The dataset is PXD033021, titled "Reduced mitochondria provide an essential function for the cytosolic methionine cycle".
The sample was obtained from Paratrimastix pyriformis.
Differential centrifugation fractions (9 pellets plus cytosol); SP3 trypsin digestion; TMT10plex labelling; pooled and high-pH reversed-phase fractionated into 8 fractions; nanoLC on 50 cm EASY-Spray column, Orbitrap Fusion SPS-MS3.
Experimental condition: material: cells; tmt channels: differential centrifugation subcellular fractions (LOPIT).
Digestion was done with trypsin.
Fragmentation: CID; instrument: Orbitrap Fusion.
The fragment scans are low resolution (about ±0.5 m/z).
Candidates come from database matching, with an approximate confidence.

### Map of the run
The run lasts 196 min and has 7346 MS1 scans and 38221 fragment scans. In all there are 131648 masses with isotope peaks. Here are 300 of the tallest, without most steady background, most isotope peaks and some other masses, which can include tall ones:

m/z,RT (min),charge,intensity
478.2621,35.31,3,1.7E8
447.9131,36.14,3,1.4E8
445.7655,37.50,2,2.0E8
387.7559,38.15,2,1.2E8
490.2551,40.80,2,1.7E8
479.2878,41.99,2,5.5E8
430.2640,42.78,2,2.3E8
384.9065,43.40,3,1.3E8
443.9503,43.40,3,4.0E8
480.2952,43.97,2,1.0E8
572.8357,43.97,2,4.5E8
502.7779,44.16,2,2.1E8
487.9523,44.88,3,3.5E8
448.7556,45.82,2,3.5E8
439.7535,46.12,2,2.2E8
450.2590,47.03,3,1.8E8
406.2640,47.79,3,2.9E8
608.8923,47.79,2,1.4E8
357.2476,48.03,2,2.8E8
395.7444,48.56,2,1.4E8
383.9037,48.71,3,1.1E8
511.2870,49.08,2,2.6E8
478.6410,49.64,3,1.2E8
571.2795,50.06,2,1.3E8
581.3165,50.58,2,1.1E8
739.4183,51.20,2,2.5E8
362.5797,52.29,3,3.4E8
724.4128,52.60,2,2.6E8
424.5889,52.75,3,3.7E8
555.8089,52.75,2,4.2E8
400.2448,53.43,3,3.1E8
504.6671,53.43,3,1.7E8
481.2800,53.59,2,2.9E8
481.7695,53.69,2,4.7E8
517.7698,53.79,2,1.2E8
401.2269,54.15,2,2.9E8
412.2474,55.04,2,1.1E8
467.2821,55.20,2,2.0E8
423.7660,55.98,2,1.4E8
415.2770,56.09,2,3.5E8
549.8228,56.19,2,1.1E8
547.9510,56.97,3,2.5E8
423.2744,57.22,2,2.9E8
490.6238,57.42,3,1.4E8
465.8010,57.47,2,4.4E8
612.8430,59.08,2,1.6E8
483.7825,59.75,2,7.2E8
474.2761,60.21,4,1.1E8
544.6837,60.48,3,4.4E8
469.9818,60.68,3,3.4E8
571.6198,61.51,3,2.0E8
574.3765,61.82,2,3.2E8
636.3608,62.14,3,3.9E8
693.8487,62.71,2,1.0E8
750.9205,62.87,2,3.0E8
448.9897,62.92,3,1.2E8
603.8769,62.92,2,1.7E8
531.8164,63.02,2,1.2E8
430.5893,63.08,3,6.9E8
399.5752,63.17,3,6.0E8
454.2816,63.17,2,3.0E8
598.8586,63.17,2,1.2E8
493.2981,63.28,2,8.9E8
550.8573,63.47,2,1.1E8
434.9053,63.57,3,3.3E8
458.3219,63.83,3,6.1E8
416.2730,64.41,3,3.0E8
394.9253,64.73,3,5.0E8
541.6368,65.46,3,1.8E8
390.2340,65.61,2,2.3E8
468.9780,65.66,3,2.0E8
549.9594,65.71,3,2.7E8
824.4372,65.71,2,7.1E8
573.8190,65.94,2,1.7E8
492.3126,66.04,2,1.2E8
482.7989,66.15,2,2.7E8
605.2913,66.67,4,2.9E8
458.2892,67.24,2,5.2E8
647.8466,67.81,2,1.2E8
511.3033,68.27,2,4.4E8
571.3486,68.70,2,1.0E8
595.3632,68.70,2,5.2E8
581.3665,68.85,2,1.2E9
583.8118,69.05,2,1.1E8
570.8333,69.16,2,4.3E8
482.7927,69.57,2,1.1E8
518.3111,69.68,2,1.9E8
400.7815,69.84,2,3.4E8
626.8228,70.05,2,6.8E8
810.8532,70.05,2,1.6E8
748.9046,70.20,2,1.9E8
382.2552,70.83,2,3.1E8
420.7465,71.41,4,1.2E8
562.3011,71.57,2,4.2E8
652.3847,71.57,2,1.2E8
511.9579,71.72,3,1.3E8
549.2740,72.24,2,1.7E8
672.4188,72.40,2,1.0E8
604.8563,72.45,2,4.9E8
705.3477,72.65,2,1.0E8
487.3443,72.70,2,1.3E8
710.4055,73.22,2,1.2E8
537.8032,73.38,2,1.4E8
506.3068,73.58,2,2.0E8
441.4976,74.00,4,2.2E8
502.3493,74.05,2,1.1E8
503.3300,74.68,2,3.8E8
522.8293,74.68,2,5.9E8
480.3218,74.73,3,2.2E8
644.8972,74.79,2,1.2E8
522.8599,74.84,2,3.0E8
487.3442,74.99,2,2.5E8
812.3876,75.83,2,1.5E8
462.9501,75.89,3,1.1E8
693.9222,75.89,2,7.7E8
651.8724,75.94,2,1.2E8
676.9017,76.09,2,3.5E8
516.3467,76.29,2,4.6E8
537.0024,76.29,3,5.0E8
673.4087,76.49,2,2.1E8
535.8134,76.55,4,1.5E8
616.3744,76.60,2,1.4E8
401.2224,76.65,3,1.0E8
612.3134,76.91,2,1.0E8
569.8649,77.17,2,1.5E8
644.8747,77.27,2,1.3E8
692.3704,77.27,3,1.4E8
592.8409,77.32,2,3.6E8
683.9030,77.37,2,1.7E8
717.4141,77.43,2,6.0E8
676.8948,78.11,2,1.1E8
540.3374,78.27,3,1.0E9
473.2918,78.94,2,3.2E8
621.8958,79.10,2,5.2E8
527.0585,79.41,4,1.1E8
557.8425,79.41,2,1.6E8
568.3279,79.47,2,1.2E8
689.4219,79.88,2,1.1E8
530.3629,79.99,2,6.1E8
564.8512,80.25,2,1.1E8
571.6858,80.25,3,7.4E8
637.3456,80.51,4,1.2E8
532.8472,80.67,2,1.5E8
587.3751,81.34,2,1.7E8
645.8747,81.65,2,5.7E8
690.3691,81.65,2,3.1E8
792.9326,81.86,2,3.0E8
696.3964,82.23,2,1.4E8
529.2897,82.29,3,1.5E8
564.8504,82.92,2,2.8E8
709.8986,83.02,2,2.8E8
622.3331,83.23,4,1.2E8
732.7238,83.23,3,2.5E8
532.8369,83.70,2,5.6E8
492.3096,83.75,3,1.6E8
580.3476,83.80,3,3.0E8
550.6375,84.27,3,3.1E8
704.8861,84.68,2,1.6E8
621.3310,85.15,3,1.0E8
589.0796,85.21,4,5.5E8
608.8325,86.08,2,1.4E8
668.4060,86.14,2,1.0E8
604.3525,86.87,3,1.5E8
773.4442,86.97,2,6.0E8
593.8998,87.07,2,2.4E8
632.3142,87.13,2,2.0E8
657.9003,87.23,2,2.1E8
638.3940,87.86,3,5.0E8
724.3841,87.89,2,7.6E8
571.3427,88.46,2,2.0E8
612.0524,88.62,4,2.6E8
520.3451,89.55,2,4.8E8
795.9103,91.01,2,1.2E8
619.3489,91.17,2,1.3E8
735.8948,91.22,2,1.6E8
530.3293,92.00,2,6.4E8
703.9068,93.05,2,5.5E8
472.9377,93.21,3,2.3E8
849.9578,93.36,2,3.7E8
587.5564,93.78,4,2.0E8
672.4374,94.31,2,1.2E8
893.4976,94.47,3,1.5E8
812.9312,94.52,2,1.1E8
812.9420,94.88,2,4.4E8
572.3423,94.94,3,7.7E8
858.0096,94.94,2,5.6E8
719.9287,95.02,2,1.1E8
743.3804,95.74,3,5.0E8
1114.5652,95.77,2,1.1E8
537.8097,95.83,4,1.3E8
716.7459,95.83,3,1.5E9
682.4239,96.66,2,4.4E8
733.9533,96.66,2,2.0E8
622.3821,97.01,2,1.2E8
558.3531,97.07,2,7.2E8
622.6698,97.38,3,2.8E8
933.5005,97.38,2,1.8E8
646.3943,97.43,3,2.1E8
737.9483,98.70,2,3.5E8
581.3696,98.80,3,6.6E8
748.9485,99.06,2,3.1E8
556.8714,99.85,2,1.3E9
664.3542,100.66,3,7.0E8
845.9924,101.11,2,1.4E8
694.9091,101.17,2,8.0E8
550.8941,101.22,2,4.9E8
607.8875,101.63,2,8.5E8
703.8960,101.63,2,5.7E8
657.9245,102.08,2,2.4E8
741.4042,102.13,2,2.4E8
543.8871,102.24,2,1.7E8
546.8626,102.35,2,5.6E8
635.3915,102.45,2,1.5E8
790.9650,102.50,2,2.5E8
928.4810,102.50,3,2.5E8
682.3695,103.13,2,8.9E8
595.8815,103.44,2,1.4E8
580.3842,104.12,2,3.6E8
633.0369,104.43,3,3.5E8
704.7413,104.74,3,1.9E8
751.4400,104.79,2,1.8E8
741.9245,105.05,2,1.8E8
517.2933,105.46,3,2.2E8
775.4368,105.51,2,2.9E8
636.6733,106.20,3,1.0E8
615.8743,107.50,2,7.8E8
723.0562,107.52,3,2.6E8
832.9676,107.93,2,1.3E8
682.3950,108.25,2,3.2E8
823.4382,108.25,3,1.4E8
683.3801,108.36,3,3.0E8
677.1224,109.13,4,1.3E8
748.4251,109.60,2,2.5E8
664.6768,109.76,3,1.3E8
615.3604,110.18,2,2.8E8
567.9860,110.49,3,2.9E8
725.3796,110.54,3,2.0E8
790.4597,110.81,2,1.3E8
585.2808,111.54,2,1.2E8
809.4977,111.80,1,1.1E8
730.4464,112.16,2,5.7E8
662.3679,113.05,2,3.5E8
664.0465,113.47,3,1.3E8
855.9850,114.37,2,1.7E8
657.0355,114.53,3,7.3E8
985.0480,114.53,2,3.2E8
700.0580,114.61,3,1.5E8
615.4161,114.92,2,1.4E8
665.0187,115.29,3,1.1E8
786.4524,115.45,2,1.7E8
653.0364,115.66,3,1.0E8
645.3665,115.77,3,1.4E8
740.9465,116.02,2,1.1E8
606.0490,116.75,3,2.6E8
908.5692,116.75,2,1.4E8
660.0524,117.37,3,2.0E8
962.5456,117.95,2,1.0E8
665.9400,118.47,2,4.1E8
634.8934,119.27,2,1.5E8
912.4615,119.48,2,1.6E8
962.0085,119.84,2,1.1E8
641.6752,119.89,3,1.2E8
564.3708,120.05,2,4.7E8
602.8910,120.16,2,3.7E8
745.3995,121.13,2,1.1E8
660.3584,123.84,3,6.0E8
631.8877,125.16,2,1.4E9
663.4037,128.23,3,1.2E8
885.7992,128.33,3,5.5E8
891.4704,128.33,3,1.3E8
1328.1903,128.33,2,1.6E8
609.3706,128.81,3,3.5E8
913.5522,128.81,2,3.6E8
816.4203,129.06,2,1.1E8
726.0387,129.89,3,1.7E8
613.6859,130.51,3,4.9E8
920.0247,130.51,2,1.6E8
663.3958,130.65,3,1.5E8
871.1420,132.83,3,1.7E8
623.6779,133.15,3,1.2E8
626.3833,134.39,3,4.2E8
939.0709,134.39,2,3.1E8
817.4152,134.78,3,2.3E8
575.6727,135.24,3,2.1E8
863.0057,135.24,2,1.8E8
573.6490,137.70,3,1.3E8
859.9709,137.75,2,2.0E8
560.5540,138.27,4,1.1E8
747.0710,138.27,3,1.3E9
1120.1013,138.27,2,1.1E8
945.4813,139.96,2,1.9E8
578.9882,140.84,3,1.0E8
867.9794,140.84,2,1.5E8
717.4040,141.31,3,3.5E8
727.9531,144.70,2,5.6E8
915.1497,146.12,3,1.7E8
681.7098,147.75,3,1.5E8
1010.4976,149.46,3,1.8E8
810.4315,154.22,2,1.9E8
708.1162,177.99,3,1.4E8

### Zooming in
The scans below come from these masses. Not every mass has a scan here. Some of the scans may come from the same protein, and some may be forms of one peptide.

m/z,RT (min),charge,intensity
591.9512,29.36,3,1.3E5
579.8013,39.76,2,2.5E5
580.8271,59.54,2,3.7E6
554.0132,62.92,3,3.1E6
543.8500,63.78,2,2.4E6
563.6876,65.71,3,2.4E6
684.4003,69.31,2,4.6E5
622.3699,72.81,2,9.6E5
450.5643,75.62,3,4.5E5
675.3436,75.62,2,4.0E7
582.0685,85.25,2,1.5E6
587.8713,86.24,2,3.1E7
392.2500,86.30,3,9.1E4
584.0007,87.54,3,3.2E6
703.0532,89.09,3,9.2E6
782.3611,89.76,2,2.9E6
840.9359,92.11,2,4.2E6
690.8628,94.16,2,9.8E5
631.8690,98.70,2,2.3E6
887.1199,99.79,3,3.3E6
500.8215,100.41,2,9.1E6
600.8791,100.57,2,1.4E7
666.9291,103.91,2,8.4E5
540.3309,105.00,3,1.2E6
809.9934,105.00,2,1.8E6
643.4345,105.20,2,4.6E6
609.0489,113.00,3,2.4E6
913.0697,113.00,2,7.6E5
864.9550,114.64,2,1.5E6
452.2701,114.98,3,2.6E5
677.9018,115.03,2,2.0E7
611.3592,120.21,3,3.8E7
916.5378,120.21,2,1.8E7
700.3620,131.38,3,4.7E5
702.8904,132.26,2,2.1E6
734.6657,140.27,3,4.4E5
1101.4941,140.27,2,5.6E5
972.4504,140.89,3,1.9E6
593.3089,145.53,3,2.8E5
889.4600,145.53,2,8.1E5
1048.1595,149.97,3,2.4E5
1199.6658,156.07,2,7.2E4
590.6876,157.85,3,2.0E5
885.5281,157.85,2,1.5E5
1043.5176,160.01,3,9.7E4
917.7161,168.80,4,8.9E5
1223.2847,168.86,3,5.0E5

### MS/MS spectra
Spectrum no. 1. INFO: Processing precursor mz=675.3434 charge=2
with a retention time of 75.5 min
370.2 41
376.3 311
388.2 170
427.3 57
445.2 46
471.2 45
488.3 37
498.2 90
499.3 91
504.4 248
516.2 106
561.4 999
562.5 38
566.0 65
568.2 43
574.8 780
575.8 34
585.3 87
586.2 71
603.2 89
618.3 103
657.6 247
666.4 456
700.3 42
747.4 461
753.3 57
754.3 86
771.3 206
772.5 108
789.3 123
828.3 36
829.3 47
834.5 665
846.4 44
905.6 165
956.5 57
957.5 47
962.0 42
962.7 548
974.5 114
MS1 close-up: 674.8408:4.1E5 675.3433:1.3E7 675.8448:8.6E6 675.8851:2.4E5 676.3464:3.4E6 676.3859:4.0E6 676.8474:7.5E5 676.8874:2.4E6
Candidates: {"NSWGASWGQK(+229.16)": "99%"}
Matched peaks:
mz,ion
370.2,b3-18
376.3,y1
388.2,b3
427.3,b4-18
445.2,b4
488.3,a5
498.2,b5-18
499.3,b5-17
504.4,y2
516.2,b5
561.4,y3
562.5,y3 iso1
574.8,y8(2+)
585.3,b6-18
603.2,b6
618.3,y9(2+)
666.4,prec-18(2+)
747.4,y4
771.3,b7-18
772.5,b7-18 iso1
789.3,b7
828.3,b8-18
829.3,b8-17
834.5,y5
846.4,b8
905.6,y6
956.5,b9-18
962.7,y7
974.5,b9

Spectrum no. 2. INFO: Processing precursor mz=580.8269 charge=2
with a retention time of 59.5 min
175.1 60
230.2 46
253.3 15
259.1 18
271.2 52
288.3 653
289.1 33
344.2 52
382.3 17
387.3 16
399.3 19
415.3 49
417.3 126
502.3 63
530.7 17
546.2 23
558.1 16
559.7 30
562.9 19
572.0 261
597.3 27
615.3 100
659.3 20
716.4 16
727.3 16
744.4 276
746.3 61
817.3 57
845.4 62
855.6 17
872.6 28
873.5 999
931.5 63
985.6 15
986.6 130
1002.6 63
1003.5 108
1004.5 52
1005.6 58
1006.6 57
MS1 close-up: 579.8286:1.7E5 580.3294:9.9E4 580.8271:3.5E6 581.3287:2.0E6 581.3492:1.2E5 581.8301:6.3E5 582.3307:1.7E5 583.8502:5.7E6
Candidates: {"(+229.16)-NASIEEIR": "99%"}
Matched peaks:
mz,ion
175.1,y1
271.2,y2-17
288.3,y2
344.2,b1
387.3,a2
415.3,b2
417.3,y3
502.3,b3
546.2,y4
572.0,prec-18(2+)
597.3,b4-18
615.3,b4
744.4,b5
746.3,y6
817.3,y7
845.4,a6
873.5,b6
986.6,b7

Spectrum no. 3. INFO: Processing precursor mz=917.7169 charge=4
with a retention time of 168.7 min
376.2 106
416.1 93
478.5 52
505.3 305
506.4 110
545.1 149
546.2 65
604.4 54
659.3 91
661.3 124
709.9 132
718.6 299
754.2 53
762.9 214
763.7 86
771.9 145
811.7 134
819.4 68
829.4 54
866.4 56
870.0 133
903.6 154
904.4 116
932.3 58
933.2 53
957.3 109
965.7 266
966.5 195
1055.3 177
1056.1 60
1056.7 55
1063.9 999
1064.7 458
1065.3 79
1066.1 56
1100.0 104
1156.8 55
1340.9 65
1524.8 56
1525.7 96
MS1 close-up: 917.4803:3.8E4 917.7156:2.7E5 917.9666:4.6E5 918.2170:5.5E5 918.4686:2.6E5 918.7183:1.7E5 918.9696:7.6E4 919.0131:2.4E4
Candidates: {"(+42.01)-MEIENPSNPTQTSAPVPQFPALSAVEATGGVEK(+229.16)": "90%"}
Matched peaks:
mz,ion
376.2,y1
416.1,b3
505.3,y2
506.4,y2 iso1
545.1,b4
546.2,b4 iso1
604.4,y3
659.3,b5
661.3,y4
718.6,y5
771.9,b14(2+)
819.4,y6
870.0,b16(2+)
957.3,b8
965.7,y17(2+)
1056.1,b19(2+)
1063.9,y19(2+)
1525.7,b14-17

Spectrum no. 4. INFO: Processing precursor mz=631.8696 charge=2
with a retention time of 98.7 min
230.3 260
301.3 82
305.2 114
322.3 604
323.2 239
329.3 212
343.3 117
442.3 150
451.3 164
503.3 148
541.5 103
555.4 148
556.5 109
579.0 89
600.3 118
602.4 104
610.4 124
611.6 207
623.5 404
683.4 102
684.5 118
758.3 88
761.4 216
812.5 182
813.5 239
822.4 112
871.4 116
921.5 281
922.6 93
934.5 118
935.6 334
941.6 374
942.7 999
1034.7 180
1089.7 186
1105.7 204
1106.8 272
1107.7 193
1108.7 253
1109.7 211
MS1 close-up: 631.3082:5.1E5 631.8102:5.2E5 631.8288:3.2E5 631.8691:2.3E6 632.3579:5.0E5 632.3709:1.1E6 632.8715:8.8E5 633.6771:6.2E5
Candidates: {"(+229.16)-VLLQEEFR": "99%"}
Matched peaks:
mz,ion
301.3,a1
305.2,y2-17
322.3,y2
329.3,b1
442.3,b2
451.3,y3
555.4,b3
683.4,b4
812.5,b5
934.5,y7
941.6,b6

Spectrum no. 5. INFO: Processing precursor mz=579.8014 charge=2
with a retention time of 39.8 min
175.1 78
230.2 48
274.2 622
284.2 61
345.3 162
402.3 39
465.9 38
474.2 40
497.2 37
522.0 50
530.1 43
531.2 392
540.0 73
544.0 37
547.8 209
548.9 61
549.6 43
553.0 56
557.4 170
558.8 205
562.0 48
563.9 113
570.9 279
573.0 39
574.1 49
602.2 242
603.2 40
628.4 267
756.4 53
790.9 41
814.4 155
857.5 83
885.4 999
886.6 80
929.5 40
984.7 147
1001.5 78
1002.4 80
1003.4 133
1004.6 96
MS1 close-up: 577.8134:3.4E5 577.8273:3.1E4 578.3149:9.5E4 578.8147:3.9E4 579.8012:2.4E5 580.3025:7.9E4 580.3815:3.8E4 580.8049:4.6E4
Candidates: {"(+229.16)-DGEAPGEVR": "99%"}
Matched peaks:
mz,ion
175.1,y1
274.2,y2
345.3,b1
402.3,b2
531.2,b3
557.4,y5
570.9,prec-18(2+)
602.2,b4
603.2,b4 iso1
628.4,y6
756.4,b6
814.4,y8
857.5,a7
885.4,b7
984.7,b8

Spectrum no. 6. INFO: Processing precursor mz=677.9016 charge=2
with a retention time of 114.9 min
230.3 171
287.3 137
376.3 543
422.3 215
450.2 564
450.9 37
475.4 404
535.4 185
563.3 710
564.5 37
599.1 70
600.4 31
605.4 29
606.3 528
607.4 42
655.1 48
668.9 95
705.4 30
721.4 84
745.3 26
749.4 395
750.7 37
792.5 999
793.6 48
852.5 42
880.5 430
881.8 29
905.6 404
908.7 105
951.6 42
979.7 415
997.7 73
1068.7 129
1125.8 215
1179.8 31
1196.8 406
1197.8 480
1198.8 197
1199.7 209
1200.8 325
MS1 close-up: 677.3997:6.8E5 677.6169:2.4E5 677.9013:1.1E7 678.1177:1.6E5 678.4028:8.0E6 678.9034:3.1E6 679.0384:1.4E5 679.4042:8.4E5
Candidates: {"(+229.16)-GYIWMVK(+229.16)": "99%"}
Matched peaks:
mz,ion
287.3,b1
376.3,y1
422.3,a2
450.2,b2
475.4,y2
535.4,a3
563.3,b3
606.3,y3
607.4,y3 iso1
668.9,prec-18(2+)
721.4,a4
749.4,b4
792.5,y4
793.6,y4 iso1
852.5,a5
880.5,b5
905.6,y5
951.6,a6
979.7,b6
1068.7,y6

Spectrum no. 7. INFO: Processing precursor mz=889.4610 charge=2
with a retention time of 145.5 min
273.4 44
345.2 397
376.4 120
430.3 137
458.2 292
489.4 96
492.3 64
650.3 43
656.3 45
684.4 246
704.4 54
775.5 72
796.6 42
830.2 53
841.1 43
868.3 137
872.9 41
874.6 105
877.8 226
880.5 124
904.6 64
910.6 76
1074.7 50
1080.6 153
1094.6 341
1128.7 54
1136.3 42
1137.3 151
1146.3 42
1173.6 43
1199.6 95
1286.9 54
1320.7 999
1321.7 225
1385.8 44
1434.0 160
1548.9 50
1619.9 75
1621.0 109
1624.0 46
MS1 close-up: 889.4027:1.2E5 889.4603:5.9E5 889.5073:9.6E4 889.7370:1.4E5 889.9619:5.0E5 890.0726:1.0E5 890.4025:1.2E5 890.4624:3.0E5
Candidates: {"(+229.16)-DIPEPEFAAWFAR": "99%"}
Matched peaks:
mz,ion
345.2,b1
376.4,y3-17
430.3,a2
458.2,b2
650.3,y5
656.3,a4
684.4,b4
704.4,y6-17
868.3,y7
880.5,prec-18(2+)
910.6,b6
1094.6,y9
1128.7,b8
1199.6,b9
1320.7,y11
1321.7,y11 iso1
1385.8,b10
1434.0,y12

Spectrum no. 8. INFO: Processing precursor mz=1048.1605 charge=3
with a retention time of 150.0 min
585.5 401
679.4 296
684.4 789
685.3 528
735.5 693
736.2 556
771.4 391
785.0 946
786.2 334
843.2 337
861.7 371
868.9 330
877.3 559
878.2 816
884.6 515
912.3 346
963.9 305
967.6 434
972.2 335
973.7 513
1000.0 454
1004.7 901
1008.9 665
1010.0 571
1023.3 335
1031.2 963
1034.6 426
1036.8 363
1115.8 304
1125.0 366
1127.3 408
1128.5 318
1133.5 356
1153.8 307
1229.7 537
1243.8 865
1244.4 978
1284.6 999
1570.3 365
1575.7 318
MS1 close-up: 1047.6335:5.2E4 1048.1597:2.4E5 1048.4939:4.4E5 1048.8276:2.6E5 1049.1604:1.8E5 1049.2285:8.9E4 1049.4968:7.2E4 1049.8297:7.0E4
Candidates: {"(+229.16)-NQLVSLSEQQLVDC(+57.02)ATSYGNEGC(+57.02)NGGL": "60%"}
Matched peaks:
mz,ion
585.5,b3
679.4,b10(2+)
684.4,b4
771.4,b5
877.3,y9
884.6,b6
1008.9,b16(2+)
1127.3,y11
1133.5,b18(2+)

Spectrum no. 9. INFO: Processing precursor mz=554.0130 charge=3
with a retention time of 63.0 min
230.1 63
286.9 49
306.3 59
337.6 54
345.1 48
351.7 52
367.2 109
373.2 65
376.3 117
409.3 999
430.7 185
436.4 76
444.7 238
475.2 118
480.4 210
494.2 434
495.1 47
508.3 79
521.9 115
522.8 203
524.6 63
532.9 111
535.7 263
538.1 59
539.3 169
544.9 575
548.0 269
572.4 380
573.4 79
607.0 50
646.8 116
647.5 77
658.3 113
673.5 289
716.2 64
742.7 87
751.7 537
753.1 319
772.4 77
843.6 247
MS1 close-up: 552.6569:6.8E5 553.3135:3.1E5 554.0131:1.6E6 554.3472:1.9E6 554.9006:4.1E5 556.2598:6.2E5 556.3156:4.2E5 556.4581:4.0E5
Candidates: {"(+229.16)-DK(+229.16)N(+0.98)AVTPVK(+229.16)": "99%"}
Matched peaks:
mz,ion
286.9,y3(2+)
345.1,b1
351.7,b2(2+)
376.3,y1
409.3,b3(2+)
444.7,b4(2+)
494.2,b5(2+)
535.7,b6-18(2+)
544.9,b6(2+)
548.0,prec-18(3+)
572.4,y3
573.4,y3 iso1
658.3,y8(2+)
673.5,y4
772.4,y5
843.6,y6

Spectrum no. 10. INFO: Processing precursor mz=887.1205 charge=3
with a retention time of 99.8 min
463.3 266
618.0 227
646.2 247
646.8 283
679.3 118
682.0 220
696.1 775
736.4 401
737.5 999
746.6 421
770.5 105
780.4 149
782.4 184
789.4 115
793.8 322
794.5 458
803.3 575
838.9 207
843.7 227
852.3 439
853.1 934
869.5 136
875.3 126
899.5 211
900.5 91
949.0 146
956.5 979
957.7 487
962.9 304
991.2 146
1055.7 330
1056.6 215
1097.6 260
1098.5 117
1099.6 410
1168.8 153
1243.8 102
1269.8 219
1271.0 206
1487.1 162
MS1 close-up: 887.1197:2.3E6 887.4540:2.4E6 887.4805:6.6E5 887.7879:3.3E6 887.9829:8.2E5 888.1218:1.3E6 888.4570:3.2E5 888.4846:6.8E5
Candidates: {"(+229.16)-AC(+57.02)SAYSLDHGVTLVGYGTDSK(+229.16)": "99%"}
Matched peaks:
mz,ion
463.3,y2
618.0,b9(2+)
646.2,b10(2+)
679.3,y4
696.1,b11(2+)
736.4,y5
737.5,b12-18(2+)
746.6,b12(2+)
782.4,b5 or y13(2+)
803.3,b13(2+)
843.7,b14-18(2+)
852.3,b14(2+)
869.5,b6
899.5,y6
900.5,y6 iso1
956.5,y7
957.7,y7 iso1
962.9,b16(2+)
991.2,b17(2+)
1055.7,y8
1097.6,b8
1098.5,b8 iso1
1168.8,y9
1269.8,y10

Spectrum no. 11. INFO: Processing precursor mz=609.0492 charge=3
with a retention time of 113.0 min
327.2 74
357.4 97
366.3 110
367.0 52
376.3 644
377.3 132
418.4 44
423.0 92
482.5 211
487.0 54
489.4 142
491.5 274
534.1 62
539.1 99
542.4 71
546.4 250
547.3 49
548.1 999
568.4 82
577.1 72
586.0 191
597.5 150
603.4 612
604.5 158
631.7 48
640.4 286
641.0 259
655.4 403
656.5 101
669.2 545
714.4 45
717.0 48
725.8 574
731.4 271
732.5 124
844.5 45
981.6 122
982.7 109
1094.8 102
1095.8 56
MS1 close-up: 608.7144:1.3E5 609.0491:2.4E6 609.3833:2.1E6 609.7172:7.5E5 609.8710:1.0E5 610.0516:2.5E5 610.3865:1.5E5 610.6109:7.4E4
Candidates: {"(+229.16)-IAQLPTQIQGGLK(+229.16)": "99%"}
Matched peaks:
mz,ion
366.3,y5(2+)
376.3,y1
377.3,y1 iso1
418.4,b6-18(2+)
423.0,y6(2+)
482.5,b7-18(2+)
487.0,y7(2+)
489.4,y2
491.5,b7(2+)
539.1,b8-18(2+)
542.4,b3
546.4,y3
547.3,y3 iso1
548.1,b8(2+)
586.0,y9(2+)
603.4,y4
604.5,y4 iso1
640.4,b10(2+)
655.4,b4
656.5,b4 iso1
669.2,b11(2+)
714.4,y5-17
725.8,b12(2+)
731.4,y5
732.5,y5 iso1
844.5,y6
981.6,b7
1094.8,b8
1095.8,b8 iso1

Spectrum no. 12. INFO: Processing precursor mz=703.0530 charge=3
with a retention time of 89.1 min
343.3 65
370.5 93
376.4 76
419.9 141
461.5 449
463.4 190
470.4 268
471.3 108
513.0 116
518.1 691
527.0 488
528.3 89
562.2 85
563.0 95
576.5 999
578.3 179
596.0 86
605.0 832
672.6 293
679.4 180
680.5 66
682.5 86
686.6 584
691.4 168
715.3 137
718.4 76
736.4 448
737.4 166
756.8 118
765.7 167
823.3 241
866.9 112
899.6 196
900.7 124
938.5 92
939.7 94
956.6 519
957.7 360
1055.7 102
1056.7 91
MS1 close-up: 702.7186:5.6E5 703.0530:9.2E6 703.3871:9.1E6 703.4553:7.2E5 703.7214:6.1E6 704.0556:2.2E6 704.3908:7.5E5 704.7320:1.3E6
Compared with scan 10, this peptide measures about 552.20 Da lighter. Shared peaks include scan 10's y2, y4, y5, y6, y7 and y8. Moved by the same mass, divided by the ion's charge: scan 10's b10(2+) to 370.5 (b5(2+) here), b11(2+) to 419.9 (b6(2+) here), b12(2+) to 470.4 (b7(2+) here), b13(2+) to 527.0 (b8(2+) here), b14(2+) to 576.5 (b9(2+) here).
Candidates: {"(+229.16)-SLDHGVTLVGYGTDSK(+229.16)": "99%"}
Matched peaks:
mz,ion
370.5,b5(2+)
376.4,y1
419.9,b6(2+)
463.4,y2
470.4,b7(2+)
518.1,b8-18(2+)
527.0,b8(2+)
528.3,y8(2+)
576.5,b9(2+)
578.3,y3
596.0,b10-18(2+)
605.0,b10(2+)
679.4,y4
680.5,y4 iso1
682.5,b4
686.6,b11(2+)
715.3,b12(2+)
718.4,y5-18
736.4,y5
737.4,y5 iso1
765.7,b13(2+)
823.3,b14(2+)
899.6,y6
900.7,y6 iso1
938.5,y7-18
939.7,b7
956.6,y7
957.7,y7 iso1
1055.7,y8

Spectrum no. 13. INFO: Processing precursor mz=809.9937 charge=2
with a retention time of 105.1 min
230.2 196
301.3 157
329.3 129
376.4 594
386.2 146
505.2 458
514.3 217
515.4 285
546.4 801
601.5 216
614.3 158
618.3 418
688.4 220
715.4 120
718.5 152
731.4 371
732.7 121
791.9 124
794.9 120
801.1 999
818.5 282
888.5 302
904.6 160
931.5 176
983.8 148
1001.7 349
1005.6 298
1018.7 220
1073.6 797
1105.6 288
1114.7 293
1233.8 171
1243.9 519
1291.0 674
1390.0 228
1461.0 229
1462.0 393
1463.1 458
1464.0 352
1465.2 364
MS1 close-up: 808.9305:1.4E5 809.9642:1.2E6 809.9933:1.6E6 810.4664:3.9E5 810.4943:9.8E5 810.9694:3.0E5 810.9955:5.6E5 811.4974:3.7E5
Candidates: {"(+229.16)-VGGASSLSLIEK(+229.16)": "99%"}
Matched peaks:
mz,ion
301.3,a1
329.3,b1
376.4,y1
386.2,b2
505.2,y2
514.3,b4
601.5,b5
618.3,y3
688.4,b6
731.4,y4
801.1,prec-18(2+)
818.5,y5
888.5,b8
931.5,y6
983.8,b9-18
1001.7,b9
1018.7,y7
1105.6,y8
1114.7,b10
1233.8,y10
1243.9,b11
1291.0,y11

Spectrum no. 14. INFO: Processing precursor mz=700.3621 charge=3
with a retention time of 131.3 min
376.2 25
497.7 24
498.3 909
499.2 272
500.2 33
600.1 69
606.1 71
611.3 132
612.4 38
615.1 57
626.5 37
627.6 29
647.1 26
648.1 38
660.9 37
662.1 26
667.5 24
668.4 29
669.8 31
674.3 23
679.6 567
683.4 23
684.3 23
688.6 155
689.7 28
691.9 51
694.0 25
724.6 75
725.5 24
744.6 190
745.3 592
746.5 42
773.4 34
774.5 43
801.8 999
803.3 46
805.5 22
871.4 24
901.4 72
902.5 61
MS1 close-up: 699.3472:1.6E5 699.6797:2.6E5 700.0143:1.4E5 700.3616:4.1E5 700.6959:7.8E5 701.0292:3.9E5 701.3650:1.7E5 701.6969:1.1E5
Candidates: {"(+229.16)-IC(+57.02)PDADPETFLIPPER": "90%"}
Matched peaks:
mz,ion
498.3,y4
499.2,y4 iso1
611.3,y5
612.4,y5 iso1
679.6,b10-18(2+)
688.6,b10(2+)
724.6,y6
725.5,y6 iso1
745.3,b11(2+)
801.8,b12(2+)
871.4,y7
901.4,b6

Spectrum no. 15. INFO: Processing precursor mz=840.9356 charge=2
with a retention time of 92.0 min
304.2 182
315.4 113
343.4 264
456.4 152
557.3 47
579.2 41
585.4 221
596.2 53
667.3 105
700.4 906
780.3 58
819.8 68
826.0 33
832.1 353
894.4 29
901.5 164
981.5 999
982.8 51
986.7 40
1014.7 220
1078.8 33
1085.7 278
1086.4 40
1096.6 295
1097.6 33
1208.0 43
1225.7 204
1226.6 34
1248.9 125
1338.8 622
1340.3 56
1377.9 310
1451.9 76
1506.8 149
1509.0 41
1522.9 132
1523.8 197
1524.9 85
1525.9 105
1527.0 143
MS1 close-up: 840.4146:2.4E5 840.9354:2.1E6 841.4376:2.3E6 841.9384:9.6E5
Candidates: {"(+229.16)-IIEDSNLAYEER": "99%"}
Matched peaks:
mz,ion
304.2,y2
315.4,a1
343.4,b1
456.4,b2
557.3,a3
579.2,y4-17
585.4,b3
596.2,y4
667.3,y5
700.4,b4
780.3,y6
832.1,prec-18(2+)
894.4,y7
901.5,b6
981.5,y8
986.7,a7
1014.7,b7
1085.7,b8
1096.6,y9
1097.6,y9 iso1
1225.7,y10
1226.6,y10 iso1
1248.9,b9
1338.8,y11
1377.9,b10
1506.8,b11

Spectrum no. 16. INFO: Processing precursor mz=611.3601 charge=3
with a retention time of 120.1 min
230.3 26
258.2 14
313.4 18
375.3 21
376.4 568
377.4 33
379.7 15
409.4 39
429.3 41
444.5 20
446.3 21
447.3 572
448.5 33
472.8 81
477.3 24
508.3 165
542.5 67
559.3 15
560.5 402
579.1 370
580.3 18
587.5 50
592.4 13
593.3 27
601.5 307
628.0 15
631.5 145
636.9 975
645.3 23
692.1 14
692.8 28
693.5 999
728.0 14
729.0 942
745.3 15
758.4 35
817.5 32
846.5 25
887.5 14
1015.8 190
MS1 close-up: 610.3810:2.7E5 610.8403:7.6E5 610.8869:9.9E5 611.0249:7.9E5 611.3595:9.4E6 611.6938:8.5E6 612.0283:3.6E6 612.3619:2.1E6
Candidates: {"(+229.16)-STVAGIEGAWAIAK(+229.16)": "99%"}
Matched peaks:
mz,ion
376.4,y1
377.4,y1 iso1
409.4,y5(2+)
429.3,y2-18
444.5,b7(2+)
447.3,y2
448.5,y2 iso1
472.8,b8(2+)
508.3,b9(2+)
542.5,y3-18
560.5,y3
601.5,b10(2+)
631.5,y4
636.9,b11(2+)
645.3,b5
693.5,b12(2+)
729.0,b13(2+)
817.5,y5
887.5,b7
1015.8,b9

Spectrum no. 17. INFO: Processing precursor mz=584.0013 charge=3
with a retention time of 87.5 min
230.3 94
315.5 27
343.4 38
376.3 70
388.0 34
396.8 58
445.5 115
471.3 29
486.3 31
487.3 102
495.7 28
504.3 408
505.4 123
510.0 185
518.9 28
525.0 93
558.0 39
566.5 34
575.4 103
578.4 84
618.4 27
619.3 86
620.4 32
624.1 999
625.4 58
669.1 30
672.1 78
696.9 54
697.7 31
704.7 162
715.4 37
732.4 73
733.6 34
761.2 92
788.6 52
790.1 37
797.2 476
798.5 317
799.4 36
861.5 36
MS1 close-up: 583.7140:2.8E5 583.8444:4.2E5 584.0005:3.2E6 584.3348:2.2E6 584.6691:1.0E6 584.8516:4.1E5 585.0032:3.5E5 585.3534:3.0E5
Candidates: {"(+229.16)-IAGFRDELDQK(+229.16)": "99%"}
Matched peaks:
mz,ion
343.4,b1
376.3,y1
388.0,b5(2+)
445.5,b6(2+)
471.3,b3
486.3,y2-18
487.3,y2-17
504.3,y2
505.4,y2 iso1
510.0,b7(2+)
566.5,b8(2+)
578.4,prec-18(3+)
618.4,b4
619.3,y3
620.4,y3 iso1
624.1,b9(2+)
704.7,y10(2+)
715.4,y4-17
732.4,y4
861.5,y5

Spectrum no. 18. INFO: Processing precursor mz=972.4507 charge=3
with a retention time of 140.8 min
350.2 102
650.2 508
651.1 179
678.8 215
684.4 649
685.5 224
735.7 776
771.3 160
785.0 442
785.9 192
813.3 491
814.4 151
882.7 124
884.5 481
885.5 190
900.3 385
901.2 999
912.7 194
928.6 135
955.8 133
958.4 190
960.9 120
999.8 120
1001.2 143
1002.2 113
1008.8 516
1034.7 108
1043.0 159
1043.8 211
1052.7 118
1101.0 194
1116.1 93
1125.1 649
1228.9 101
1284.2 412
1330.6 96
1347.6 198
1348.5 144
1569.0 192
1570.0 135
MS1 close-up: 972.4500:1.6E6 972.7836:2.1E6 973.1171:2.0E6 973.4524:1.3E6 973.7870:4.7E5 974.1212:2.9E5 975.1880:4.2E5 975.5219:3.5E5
Candidates: {"(+229.16)-NQLVSLSEQQLVDC(+57.02)ATSYGNEGC(+57.02)N": "90%"}
Matched peaks:
mz,ion
350.2,y3
650.2,y6
651.1,y6 iso1
684.4,b4
685.5,b4 iso1
735.7,b11(2+)
771.3,b5 or y14-18(2+)
785.0,b12(2+)
813.3,y7
814.4,y7 iso1
884.5,b6
885.5,b6 iso1
900.3,y8
958.4,b15(2+)
999.8,b16-18(2+)
1001.2,y9
1002.2,y9 iso1
1008.8,b16(2+)
1043.0,b17-18(2+)
1228.9,b9
1347.6,y12
1348.5,y12 iso1
1569.0,b12
1570.0,b12 iso1

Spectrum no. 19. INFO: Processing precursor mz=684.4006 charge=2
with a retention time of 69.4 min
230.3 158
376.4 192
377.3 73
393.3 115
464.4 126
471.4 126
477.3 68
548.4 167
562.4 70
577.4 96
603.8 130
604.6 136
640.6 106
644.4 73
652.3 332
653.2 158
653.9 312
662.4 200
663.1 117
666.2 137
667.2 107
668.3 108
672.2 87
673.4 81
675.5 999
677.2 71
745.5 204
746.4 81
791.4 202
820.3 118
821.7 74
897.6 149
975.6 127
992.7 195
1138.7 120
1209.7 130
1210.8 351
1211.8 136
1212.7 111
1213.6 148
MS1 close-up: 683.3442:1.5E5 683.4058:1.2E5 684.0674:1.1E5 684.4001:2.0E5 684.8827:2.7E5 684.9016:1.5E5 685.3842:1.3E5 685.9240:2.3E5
Candidates: {"(+229.16)-YAIENATK(+229.16)": "99%"}
Matched peaks:
mz,ion
376.4,y1
393.3,b1
464.4,b2
477.3,y2
548.4,y3
577.4,b3
644.4,y4-18
662.4,y4
675.5,prec-18(2+)
791.4,y5
820.3,b5
975.6,y7
992.7,b7

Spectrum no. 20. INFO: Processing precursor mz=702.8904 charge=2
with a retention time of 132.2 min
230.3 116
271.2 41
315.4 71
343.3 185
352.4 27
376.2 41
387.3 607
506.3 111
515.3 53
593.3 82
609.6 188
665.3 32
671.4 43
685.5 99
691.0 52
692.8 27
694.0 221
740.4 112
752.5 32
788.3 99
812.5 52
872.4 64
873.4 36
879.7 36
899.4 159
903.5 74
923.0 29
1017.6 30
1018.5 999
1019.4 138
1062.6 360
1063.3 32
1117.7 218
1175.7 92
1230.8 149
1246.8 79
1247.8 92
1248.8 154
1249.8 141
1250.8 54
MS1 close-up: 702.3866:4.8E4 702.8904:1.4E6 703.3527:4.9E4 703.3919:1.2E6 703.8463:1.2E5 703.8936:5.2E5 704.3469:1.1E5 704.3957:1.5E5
Candidates: {"(+229.16)-LYSFYDVLR": "99%"}
Matched peaks:
mz,ion
271.2,y2-17
315.4,a1
343.3,b1
387.3,y3
506.3,b2
593.3,b3
665.3,y5
694.0,prec-18(2+)
740.4,b4
812.5,y6
899.4,y7
903.5,b5
1018.5,b6
1019.4,b6 iso1
1062.6,y8
1117.7,b7
1230.8,b8

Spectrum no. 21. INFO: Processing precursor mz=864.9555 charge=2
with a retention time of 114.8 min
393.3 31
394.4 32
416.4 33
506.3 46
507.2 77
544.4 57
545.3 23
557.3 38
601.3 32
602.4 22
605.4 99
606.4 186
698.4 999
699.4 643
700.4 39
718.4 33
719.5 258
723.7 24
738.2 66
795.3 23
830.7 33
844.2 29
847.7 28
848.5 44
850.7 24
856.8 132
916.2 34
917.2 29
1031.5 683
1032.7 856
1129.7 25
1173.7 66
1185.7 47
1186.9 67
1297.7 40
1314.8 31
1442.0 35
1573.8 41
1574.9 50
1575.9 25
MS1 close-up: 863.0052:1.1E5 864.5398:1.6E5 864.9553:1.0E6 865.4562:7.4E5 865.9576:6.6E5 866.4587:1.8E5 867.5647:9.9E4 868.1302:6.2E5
Candidates: {"(+229.16)-WQGPFADPAQGLGR": "90%"}
Matched peaks:
mz,ion
416.4,b1
544.4,b2
545.3,b2 iso1
698.4,y7 or b4
856.8,prec-17(2+)
1031.5,y10
1185.7,y12

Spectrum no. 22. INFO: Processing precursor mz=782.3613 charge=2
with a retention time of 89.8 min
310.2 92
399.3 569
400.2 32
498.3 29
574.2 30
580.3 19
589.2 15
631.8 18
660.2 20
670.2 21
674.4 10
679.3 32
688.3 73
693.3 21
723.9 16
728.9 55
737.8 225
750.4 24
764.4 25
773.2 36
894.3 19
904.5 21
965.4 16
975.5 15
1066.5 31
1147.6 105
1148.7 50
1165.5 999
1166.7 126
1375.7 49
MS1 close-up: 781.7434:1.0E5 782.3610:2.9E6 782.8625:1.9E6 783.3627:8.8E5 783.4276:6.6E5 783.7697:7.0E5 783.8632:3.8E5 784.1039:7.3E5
Candidates: {"NQC(+57.02)GEASM(+15.99)ATVPIVA": "99%"}
Matched peaks:
mz,ion
399.3,y4
400.2,y4 iso1
498.3,y5
589.2,b5
660.2,b6
773.2,prec-18(2+)
894.3,b8
904.5,y9
965.4,b9
1066.5,b10
1147.6,b11-18
1148.7,b11-18 iso1
1165.5,b11
1375.7,b13

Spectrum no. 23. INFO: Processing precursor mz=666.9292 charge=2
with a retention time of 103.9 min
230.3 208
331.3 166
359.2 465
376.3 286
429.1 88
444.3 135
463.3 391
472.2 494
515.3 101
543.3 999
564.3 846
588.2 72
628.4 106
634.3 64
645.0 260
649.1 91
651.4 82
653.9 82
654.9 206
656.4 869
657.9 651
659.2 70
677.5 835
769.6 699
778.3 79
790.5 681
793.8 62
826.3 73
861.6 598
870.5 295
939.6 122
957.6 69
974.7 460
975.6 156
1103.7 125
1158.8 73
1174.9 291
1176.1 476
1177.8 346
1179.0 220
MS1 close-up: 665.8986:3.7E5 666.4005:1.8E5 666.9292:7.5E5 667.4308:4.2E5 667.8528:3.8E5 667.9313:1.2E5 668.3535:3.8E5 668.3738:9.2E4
Candidates: {"(+229.16)-ELAILTSK(+229.16)": "99%"}
Matched peaks:
mz,ion
331.3,a1
359.2,b1
376.3,y1
444.3,a2
463.3,y2
472.2,b2
515.3,a3
543.3,b3
564.3,y3
656.4,b4
657.9,prec-18(2+)
677.5,y4
769.6,b5
790.5,y5
861.6,y6
870.5,b6
939.6,b7-18
974.7,y7
975.6,y7 iso1

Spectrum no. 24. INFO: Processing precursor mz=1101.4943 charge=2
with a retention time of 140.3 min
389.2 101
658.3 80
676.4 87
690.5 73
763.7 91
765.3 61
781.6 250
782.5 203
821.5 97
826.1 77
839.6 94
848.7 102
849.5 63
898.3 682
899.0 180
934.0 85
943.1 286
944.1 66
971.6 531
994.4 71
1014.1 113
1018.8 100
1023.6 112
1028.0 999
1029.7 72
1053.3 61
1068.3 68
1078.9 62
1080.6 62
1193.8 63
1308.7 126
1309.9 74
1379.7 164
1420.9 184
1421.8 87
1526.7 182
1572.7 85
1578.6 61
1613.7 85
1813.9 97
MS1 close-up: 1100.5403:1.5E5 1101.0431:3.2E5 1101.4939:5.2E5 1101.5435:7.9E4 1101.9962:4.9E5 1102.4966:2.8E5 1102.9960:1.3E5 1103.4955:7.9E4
Candidates: {"(+229.16)-DQGQC(+57.02)GSC(+57.02)WAFSTVAGIE": "90%"}
Matched peaks:
mz,ion
389.2,y4
676.4,y7
1080.6,y10
1308.7,b9
1309.9,b9 iso1
1379.7,b10
1526.7,b11
1613.7,b12
1813.9,b14

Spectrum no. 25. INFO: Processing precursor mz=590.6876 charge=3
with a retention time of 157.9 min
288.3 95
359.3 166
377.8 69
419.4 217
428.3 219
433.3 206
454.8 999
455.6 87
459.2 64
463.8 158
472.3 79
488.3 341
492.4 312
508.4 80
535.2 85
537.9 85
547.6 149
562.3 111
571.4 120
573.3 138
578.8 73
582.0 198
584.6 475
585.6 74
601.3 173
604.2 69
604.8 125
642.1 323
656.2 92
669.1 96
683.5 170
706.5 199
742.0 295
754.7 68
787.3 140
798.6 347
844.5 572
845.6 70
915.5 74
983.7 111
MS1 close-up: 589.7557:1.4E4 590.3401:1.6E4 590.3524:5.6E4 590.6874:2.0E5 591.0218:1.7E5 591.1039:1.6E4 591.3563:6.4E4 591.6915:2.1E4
Candidates: {"(+229.16)-ALGIVATAGWLEALR": "99%"}
Matched peaks:
mz,ion
288.3,y2
359.3,y3
377.8,b6(2+)
419.4,b7-18(2+)
428.3,b7(2+)
454.8,b8-18(2+)
463.8,b8(2+)
488.3,y4
492.4,b9(2+)
601.3,y5
642.1,b11(2+)
683.5,b5
706.5,b12(2+)
742.0,b13(2+)
798.6,b14(2+)
844.5,y7
845.6,y7 iso1
915.5,y8
983.7,b9

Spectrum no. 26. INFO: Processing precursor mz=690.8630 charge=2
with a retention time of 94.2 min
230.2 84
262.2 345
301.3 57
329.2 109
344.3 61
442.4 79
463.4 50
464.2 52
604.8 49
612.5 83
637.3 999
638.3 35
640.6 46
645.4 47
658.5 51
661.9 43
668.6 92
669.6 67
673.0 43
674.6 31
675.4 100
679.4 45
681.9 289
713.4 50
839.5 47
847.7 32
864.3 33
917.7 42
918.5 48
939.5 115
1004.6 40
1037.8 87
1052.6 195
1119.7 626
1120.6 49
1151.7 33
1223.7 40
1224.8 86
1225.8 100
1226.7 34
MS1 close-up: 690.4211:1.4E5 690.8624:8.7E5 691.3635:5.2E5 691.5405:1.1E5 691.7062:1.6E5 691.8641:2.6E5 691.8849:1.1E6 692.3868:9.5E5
Candidates: {"(+229.16)-VIGLTC(+57.02)MDSR": "99%"}
Matched peaks:
mz,ion
262.2,y2
301.3,a1
329.2,b1
442.4,b2
612.5,b4
668.6,y5
681.9,prec-18(2+)
713.4,b5
864.3,y7-18
939.5,y8
1004.6,b7
1052.6,y9
1119.7,b8
1120.6,b8 iso1

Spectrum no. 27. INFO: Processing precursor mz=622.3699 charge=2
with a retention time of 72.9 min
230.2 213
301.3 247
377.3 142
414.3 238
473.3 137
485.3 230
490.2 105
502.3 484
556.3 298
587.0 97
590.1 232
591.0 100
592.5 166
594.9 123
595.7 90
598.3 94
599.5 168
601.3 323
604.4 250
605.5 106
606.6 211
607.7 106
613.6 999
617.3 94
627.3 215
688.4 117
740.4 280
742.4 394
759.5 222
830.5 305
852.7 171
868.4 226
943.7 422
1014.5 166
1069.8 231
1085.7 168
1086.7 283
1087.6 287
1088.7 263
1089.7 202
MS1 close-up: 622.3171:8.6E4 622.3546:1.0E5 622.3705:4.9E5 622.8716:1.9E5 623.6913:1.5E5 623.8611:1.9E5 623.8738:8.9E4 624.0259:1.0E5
Candidates: {"(+229.16)-ALAAALQSNR": "99%"}
Matched peaks:
mz,ion
301.3,b1
414.3,b2
485.3,b3
556.3,b4
613.6,prec-18(2+)
617.3,y5
627.3,b5
688.4,y6
740.4,b6
742.4,y7-17
759.5,y7
830.5,y8
868.4,b7
943.7,y9
1069.8,b9

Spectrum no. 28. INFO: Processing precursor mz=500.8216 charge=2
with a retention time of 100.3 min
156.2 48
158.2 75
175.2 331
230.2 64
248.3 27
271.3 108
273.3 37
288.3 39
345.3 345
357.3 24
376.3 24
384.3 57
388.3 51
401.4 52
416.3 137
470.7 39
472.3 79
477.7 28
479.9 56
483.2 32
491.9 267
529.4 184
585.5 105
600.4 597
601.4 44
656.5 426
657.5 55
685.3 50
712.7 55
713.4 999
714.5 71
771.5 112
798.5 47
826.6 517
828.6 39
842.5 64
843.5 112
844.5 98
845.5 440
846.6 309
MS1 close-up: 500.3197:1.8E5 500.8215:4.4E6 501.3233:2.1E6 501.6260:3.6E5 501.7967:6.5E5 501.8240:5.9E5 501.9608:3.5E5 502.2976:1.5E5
Candidates: {"(+229.16)-DALALLR": "99%"}
Matched peaks:
mz,ion
158.2,y1-17
175.2,y1
271.3,y2-17
288.3,y2
345.3,b1
384.3,y3-17
388.3,a2
401.4,y3
416.3,b2
472.3,y4
491.9,prec-18(2+)
529.4,b3
585.5,y5
600.4,b4
601.4,b4 iso1
656.5,y6
657.5,y6 iso1
713.4,b5
714.5,b5 iso1
798.5,a6
826.6,b6

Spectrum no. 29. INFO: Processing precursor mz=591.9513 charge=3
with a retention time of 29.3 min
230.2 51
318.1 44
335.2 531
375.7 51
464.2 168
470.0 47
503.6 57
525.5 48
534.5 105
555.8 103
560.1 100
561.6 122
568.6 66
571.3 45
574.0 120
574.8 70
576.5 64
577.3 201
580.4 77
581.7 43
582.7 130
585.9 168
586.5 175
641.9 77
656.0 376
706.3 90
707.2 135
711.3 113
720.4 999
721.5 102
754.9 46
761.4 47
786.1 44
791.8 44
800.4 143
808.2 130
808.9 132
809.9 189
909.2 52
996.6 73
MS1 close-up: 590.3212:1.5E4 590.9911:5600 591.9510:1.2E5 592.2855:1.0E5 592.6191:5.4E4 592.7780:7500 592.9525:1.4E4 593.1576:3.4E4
Candidates: {"(+229.16)-RTQYSTTNEEC(+57.02)R": "99%"}
Matched peaks:
mz,ion
318.1,y2-17
335.2,y2
464.2,y3
525.5,b7-18(2+)
534.5,b7(2+)
571.3,y9-18(2+)
580.4,y9(2+)
582.7,b8-18(2+) or b8-17(2+)
656.0,b9(2+)
707.2,y5
711.3,b10-18(2+)
720.4,b10(2+)
761.4,b4-17
800.4,b11(2+)
808.2,y6
909.2,y7

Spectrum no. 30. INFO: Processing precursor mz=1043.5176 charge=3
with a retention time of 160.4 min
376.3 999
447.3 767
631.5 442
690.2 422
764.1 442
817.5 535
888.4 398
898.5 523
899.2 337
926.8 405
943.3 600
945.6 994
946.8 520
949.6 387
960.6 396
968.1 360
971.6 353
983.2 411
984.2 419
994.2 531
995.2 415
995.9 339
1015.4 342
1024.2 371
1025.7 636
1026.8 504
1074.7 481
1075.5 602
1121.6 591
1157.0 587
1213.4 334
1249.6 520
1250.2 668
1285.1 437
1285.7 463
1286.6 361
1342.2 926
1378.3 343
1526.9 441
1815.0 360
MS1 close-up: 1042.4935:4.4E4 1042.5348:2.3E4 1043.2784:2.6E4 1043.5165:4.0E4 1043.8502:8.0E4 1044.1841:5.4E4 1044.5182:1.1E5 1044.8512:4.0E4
Against scan 16, the neutral mass is about 1296.47 Da heavier. Recurring here: that scan's y1, y2, y4 and y5. Shifted by that mass, divided by the ion's charge: that scan's b9(2+) to 1157.0 (b20(2+) here), b10(2+) to 1249.6 (b21(2+) here), b11(2+) to 1285.1 (b22(2+) here).
Candidates: {"(+229.16)-DQGQC(+57.02)GSC(+57.02)WAFSTVAGIEGAWAIAK(+229.16)": "90%"}
Matched peaks:
mz,ion
376.3,y1
447.3,y2
631.5,y4
817.5,y5
888.4,y6
898.5,b14-18(2+)
943.3,b15(2+)
945.6,y7
971.6,b16(2+)
1074.7,y8
1157.0,b20(2+)
1249.6,b21(2+)
1285.1,b22(2+)

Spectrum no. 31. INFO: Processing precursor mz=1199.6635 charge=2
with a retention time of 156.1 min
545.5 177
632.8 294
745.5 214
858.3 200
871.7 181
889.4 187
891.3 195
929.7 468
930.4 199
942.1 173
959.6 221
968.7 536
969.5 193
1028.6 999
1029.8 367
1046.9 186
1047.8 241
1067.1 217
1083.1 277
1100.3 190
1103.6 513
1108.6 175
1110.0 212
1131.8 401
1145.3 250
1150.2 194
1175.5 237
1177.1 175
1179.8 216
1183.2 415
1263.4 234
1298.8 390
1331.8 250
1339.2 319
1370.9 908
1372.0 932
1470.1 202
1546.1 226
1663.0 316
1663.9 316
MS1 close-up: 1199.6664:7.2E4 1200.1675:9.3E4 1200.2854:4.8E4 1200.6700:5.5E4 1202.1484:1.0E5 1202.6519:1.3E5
Candidates: {"(+229.16)-LSDLSLAVPC(+57.02)TGPLSQLELR": "70%"}
Matched peaks:
mz,ion
545.5,b3
745.5,y6 or b5
929.7,b7
1028.6,b8 or y19(2+)
1370.9,y12
1372.0,y12 iso1

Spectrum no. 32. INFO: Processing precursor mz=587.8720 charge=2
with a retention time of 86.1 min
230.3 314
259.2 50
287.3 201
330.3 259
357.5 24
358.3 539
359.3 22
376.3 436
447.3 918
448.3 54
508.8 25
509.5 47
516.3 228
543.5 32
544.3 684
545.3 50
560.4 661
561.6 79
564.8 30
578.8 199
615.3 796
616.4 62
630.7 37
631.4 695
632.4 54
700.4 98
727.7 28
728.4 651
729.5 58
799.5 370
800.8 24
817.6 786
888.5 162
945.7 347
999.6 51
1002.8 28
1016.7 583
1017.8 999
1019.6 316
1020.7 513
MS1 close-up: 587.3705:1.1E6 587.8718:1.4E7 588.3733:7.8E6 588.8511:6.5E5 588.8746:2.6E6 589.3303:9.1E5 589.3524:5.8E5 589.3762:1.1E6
Relative to scan 16, the neutral mass is about 657.33 Da lighter. Shared peaks include scan 16's y1, y2, y3, y4 and y5. Moved by the same mass: that scan's b9 to 358.3 (b2 here).
Candidates: {"(+229.16)-GAWAIAK(+229.16)": "99%"}
Matched peaks:
mz,ion
259.2,a1
287.3,b1
330.3,a2
358.3,b2
376.3,y1
447.3,y2
448.3,y2 iso1
516.3,a3
543.5,y3-17
544.3,b3
545.3,b3 iso1
560.4,y3
578.8,prec-18(2+)
615.3,b4
616.4,b4 iso1
631.4,y4
632.4,y4 iso1
700.4,a5
728.4,b5
729.5,b5 iso1
799.5,b6
817.6,y5
888.5,y6

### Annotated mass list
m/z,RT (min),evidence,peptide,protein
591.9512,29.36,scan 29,(+229.16)-RTQYSTTNEEC(+57.02)R,Flagellar outer dynein arm-docking complex protein 1 (A0ABQ8UVE0)
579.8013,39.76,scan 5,(+229.16)-DGEAPGEVR,Rab proteins geranylgeranyltransferase component A (A0ABQ8UKE3)
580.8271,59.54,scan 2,(+229.16)-NASIEEIR,Flagellar outer dynein arm-docking complex protein 1 (A0ABQ8UVE0)
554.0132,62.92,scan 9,(+229.16)-DK(+229.16)N(+0.98)AVTPVK(+229.16),Cysteine proteinase 3 (A0ABQ8UKC4)
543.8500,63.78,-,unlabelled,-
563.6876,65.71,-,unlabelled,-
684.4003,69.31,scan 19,(+229.16)-YAIENATK(+229.16),Pre-rRNA-processing protein PNO1 (A0ABQ8UI55)
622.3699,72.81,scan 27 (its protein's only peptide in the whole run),(+229.16)-ALAAALQSNR,Uncharacterized protein (A0ABQ8U181) (rests on one peptide)
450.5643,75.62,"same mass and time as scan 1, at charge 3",NSWGASWGQK(+229.16),Cysteine proteinase 3 (A0ABQ8UKC4)
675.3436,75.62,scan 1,NSWGASWGQK(+229.16),Cysteine proteinase 3 (A0ABQ8UKC4)
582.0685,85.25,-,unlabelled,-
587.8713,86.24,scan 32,(+229.16)-GAWAIAK(+229.16),Cysteine proteinase 3 (A0ABQ8UKC4)
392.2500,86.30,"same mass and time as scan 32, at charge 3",(+229.16)-GAWAIAK(+229.16),Cysteine proteinase 3 (A0ABQ8UKC4)
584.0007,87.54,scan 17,(+229.16)-IAGFRDELDQK(+229.16),Flagellar outer dynein arm-docking complex protein 1 (A0ABQ8UVE0)
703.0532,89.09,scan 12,(+229.16)-SLDHGVTLVGYGTDSK(+229.16),Cysteine proteinase 3 (A0ABQ8UKC4)
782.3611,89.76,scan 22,NQC(+57.02)GEASM(+15.99)ATVPIVA,Cysteine proteinase 3 (A0ABQ8UKC4)
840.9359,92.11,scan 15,(+229.16)-IIEDSNLAYEER,Flagellar outer dynein arm-docking complex protein 1 (A0ABQ8UVE0)
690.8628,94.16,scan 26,(+229.16)-VIGLTC(+57.02)MDSR,protein-serine/threonine phosphatase (A0ABQ8UDQ0)
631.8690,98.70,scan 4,(+229.16)-VLLQEEFR,Uncharacterized protein (A0ABQ8U9D9)
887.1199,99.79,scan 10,(+229.16)-AC(+57.02)SAYSLDHGVTLVGYGTDSK(+229.16),Cysteine proteinase 3 (A0ABQ8UKC4)
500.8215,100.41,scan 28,(+229.16)-DALALLR,Pre-rRNA-processing protein PNO1 (A0ABQ8UI55)
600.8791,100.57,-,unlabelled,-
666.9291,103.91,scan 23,(+229.16)-ELAILTSK(+229.16),Flagellar outer dynein arm-docking complex protein 1 (A0ABQ8UVE0)
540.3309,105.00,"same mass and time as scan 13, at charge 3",(+229.16)-VGGASSLSLIEK(+229.16),Rab proteins geranylgeranyltransferase component A (A0ABQ8UKE3)
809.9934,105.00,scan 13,(+229.16)-VGGASSLSLIEK(+229.16),Rab proteins geranylgeranyltransferase component A (A0ABQ8UKE3)
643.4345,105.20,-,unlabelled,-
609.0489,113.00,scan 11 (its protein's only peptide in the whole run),(+229.16)-IAQLPTQIQGGLK(+229.16),Peptidyl-prolyl cis-trans isomerase (A0ABQ8UTS2) (rests on one peptide)
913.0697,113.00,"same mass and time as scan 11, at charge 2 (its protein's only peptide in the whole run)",(+229.16)-IAQLPTQIQGGLK(+229.16),Peptidyl-prolyl cis-trans isomerase (A0ABQ8UTS2) (rests on one peptide)
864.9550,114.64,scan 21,(+229.16)-WQGPFADPAQGLGR,Tubulin tyrosine ligase-related (A0ABQ8UQ86)
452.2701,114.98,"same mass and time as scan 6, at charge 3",(+229.16)-GYIWMVK(+229.16),Cysteine proteinase 3 (A0ABQ8UKC4)
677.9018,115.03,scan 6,(+229.16)-GYIWMVK(+229.16),Cysteine proteinase 3 (A0ABQ8UKC4)
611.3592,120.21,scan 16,(+229.16)-STVAGIEGAWAIAK(+229.16),Cysteine proteinase 3 (A0ABQ8UKC4)
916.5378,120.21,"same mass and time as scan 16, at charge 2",(+229.16)-STVAGIEGAWAIAK(+229.16),Cysteine proteinase 3 (A0ABQ8UKC4)
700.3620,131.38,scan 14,(+229.16)-IC(+57.02)PDADPETFLIPPER,Rab proteins geranylgeranyltransferase component A (A0ABQ8UKE3)
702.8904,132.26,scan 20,(+229.16)-LYSFYDVLR,Rab proteins geranylgeranyltransferase component A (A0ABQ8UKE3)
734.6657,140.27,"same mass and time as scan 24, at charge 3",(+229.16)-DQGQC(+57.02)GSC(+57.02)WAFSTVAGIE,Cysteine proteinase 3 (A0ABQ8UKC4)
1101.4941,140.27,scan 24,(+229.16)-DQGQC(+57.02)GSC(+57.02)WAFSTVAGIE,Cysteine proteinase 3 (A0ABQ8UKC4)
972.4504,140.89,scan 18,(+229.16)-NQLVSLSEQQLVDC(+57.02)ATSYGNEGC(+57.02)N,Cysteine proteinase 3 (A0ABQ8UKC4)
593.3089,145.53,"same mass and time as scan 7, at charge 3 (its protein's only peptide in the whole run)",(+229.16)-DIPEPEFAAWFAR,Phospholipid-transporting ATPase (A0ABQ8UPZ3) (rests on one peptide)
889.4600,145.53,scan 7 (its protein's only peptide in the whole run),(+229.16)-DIPEPEFAAWFAR,Phospholipid-transporting ATPase (A0ABQ8UPZ3) (rests on one peptide)
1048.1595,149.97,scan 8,(+229.16)-NQLVSLSEQQLVDC(+57.02)ATSYGNEGC(+57.02)NGGL (uncertain),"Cysteine proteinase 3 (A0ABQ8UKC4), if the peptide is right"
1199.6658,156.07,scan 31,(+229.16)-LSDLSLAVPC(+57.02)TGPLSQLELR (uncertain),"Uncharacterized protein (A0ABQ8U9D9), if the peptide is right"
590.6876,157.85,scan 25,(+229.16)-ALGIVATAGWLEALR,Tubulin tyrosine ligase-related (A0ABQ8UQ86)
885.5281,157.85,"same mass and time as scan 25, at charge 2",(+229.16)-ALGIVATAGWLEALR,Tubulin tyrosine ligase-related (A0ABQ8UQ86)
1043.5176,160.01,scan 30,(+229.16)-DQGQC(+57.02)GSC(+57.02)WAFSTVAGIEGAWAIAK(+229.16),Cysteine proteinase 3 (A0ABQ8UKC4)
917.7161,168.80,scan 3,(+42.01)-MEIENPSNPTQTSAPVPQFPALSAVEATGGVEK(+229.16),Pre-rRNA-processing protein PNO1 (A0ABQ8UI55)
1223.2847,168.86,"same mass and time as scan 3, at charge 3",(+42.01)-MEIENPSNPTQTSAPVPQFPALSAVEATGGVEK(+229.16),Pre-rRNA-processing protein PNO1 (A0ABQ8UI55)

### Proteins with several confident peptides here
- Scans 1, 6, 9, 10, 12, 16, 18, 22, 24, 30 and 32: 11 peptides of Cysteine proteinase 3 (PAPYR_4422, A0ABQ8UKC4). These scans cover residues 115-172, 262-282, 292-308 and 312-326 of its 326 residues. Scan 8 may belong here too.
- Scans 2, 15, 17, 23 and 29: 5 peptides of Flagellar outer dynein arm-docking complex protein 1 (PAPYR_311, A0ABQ8UVE0). These scans cover residues 145-155, 158-165, 249-268 and 446-457 of its 655 residues.
- Scans 3, 19 and 28: 3 peptides of Pre-rRNA-processing protein PNO1 (PAPYR_8226, A0ABQ8UI55). These scans cover residues 1-33, 106-112 and 150-157 of its 210 residues.
- Scans 5, 13, 14 and 20: 4 peptides of Rab proteins geranylgeranyltransferase component A (PAPYR_4445, A0ABQ8UKE3). These scans cover residues 150-161, 164-172, 424-432 and 782-797 of its 877 residues.
- Scans 21 and 25: 2 peptides of Tubulin tyrosine ligase-related (PAPYR_2373, A0ABQ8UQ86). These scans cover residues 796-809 and 821-835 of its 1176 residues.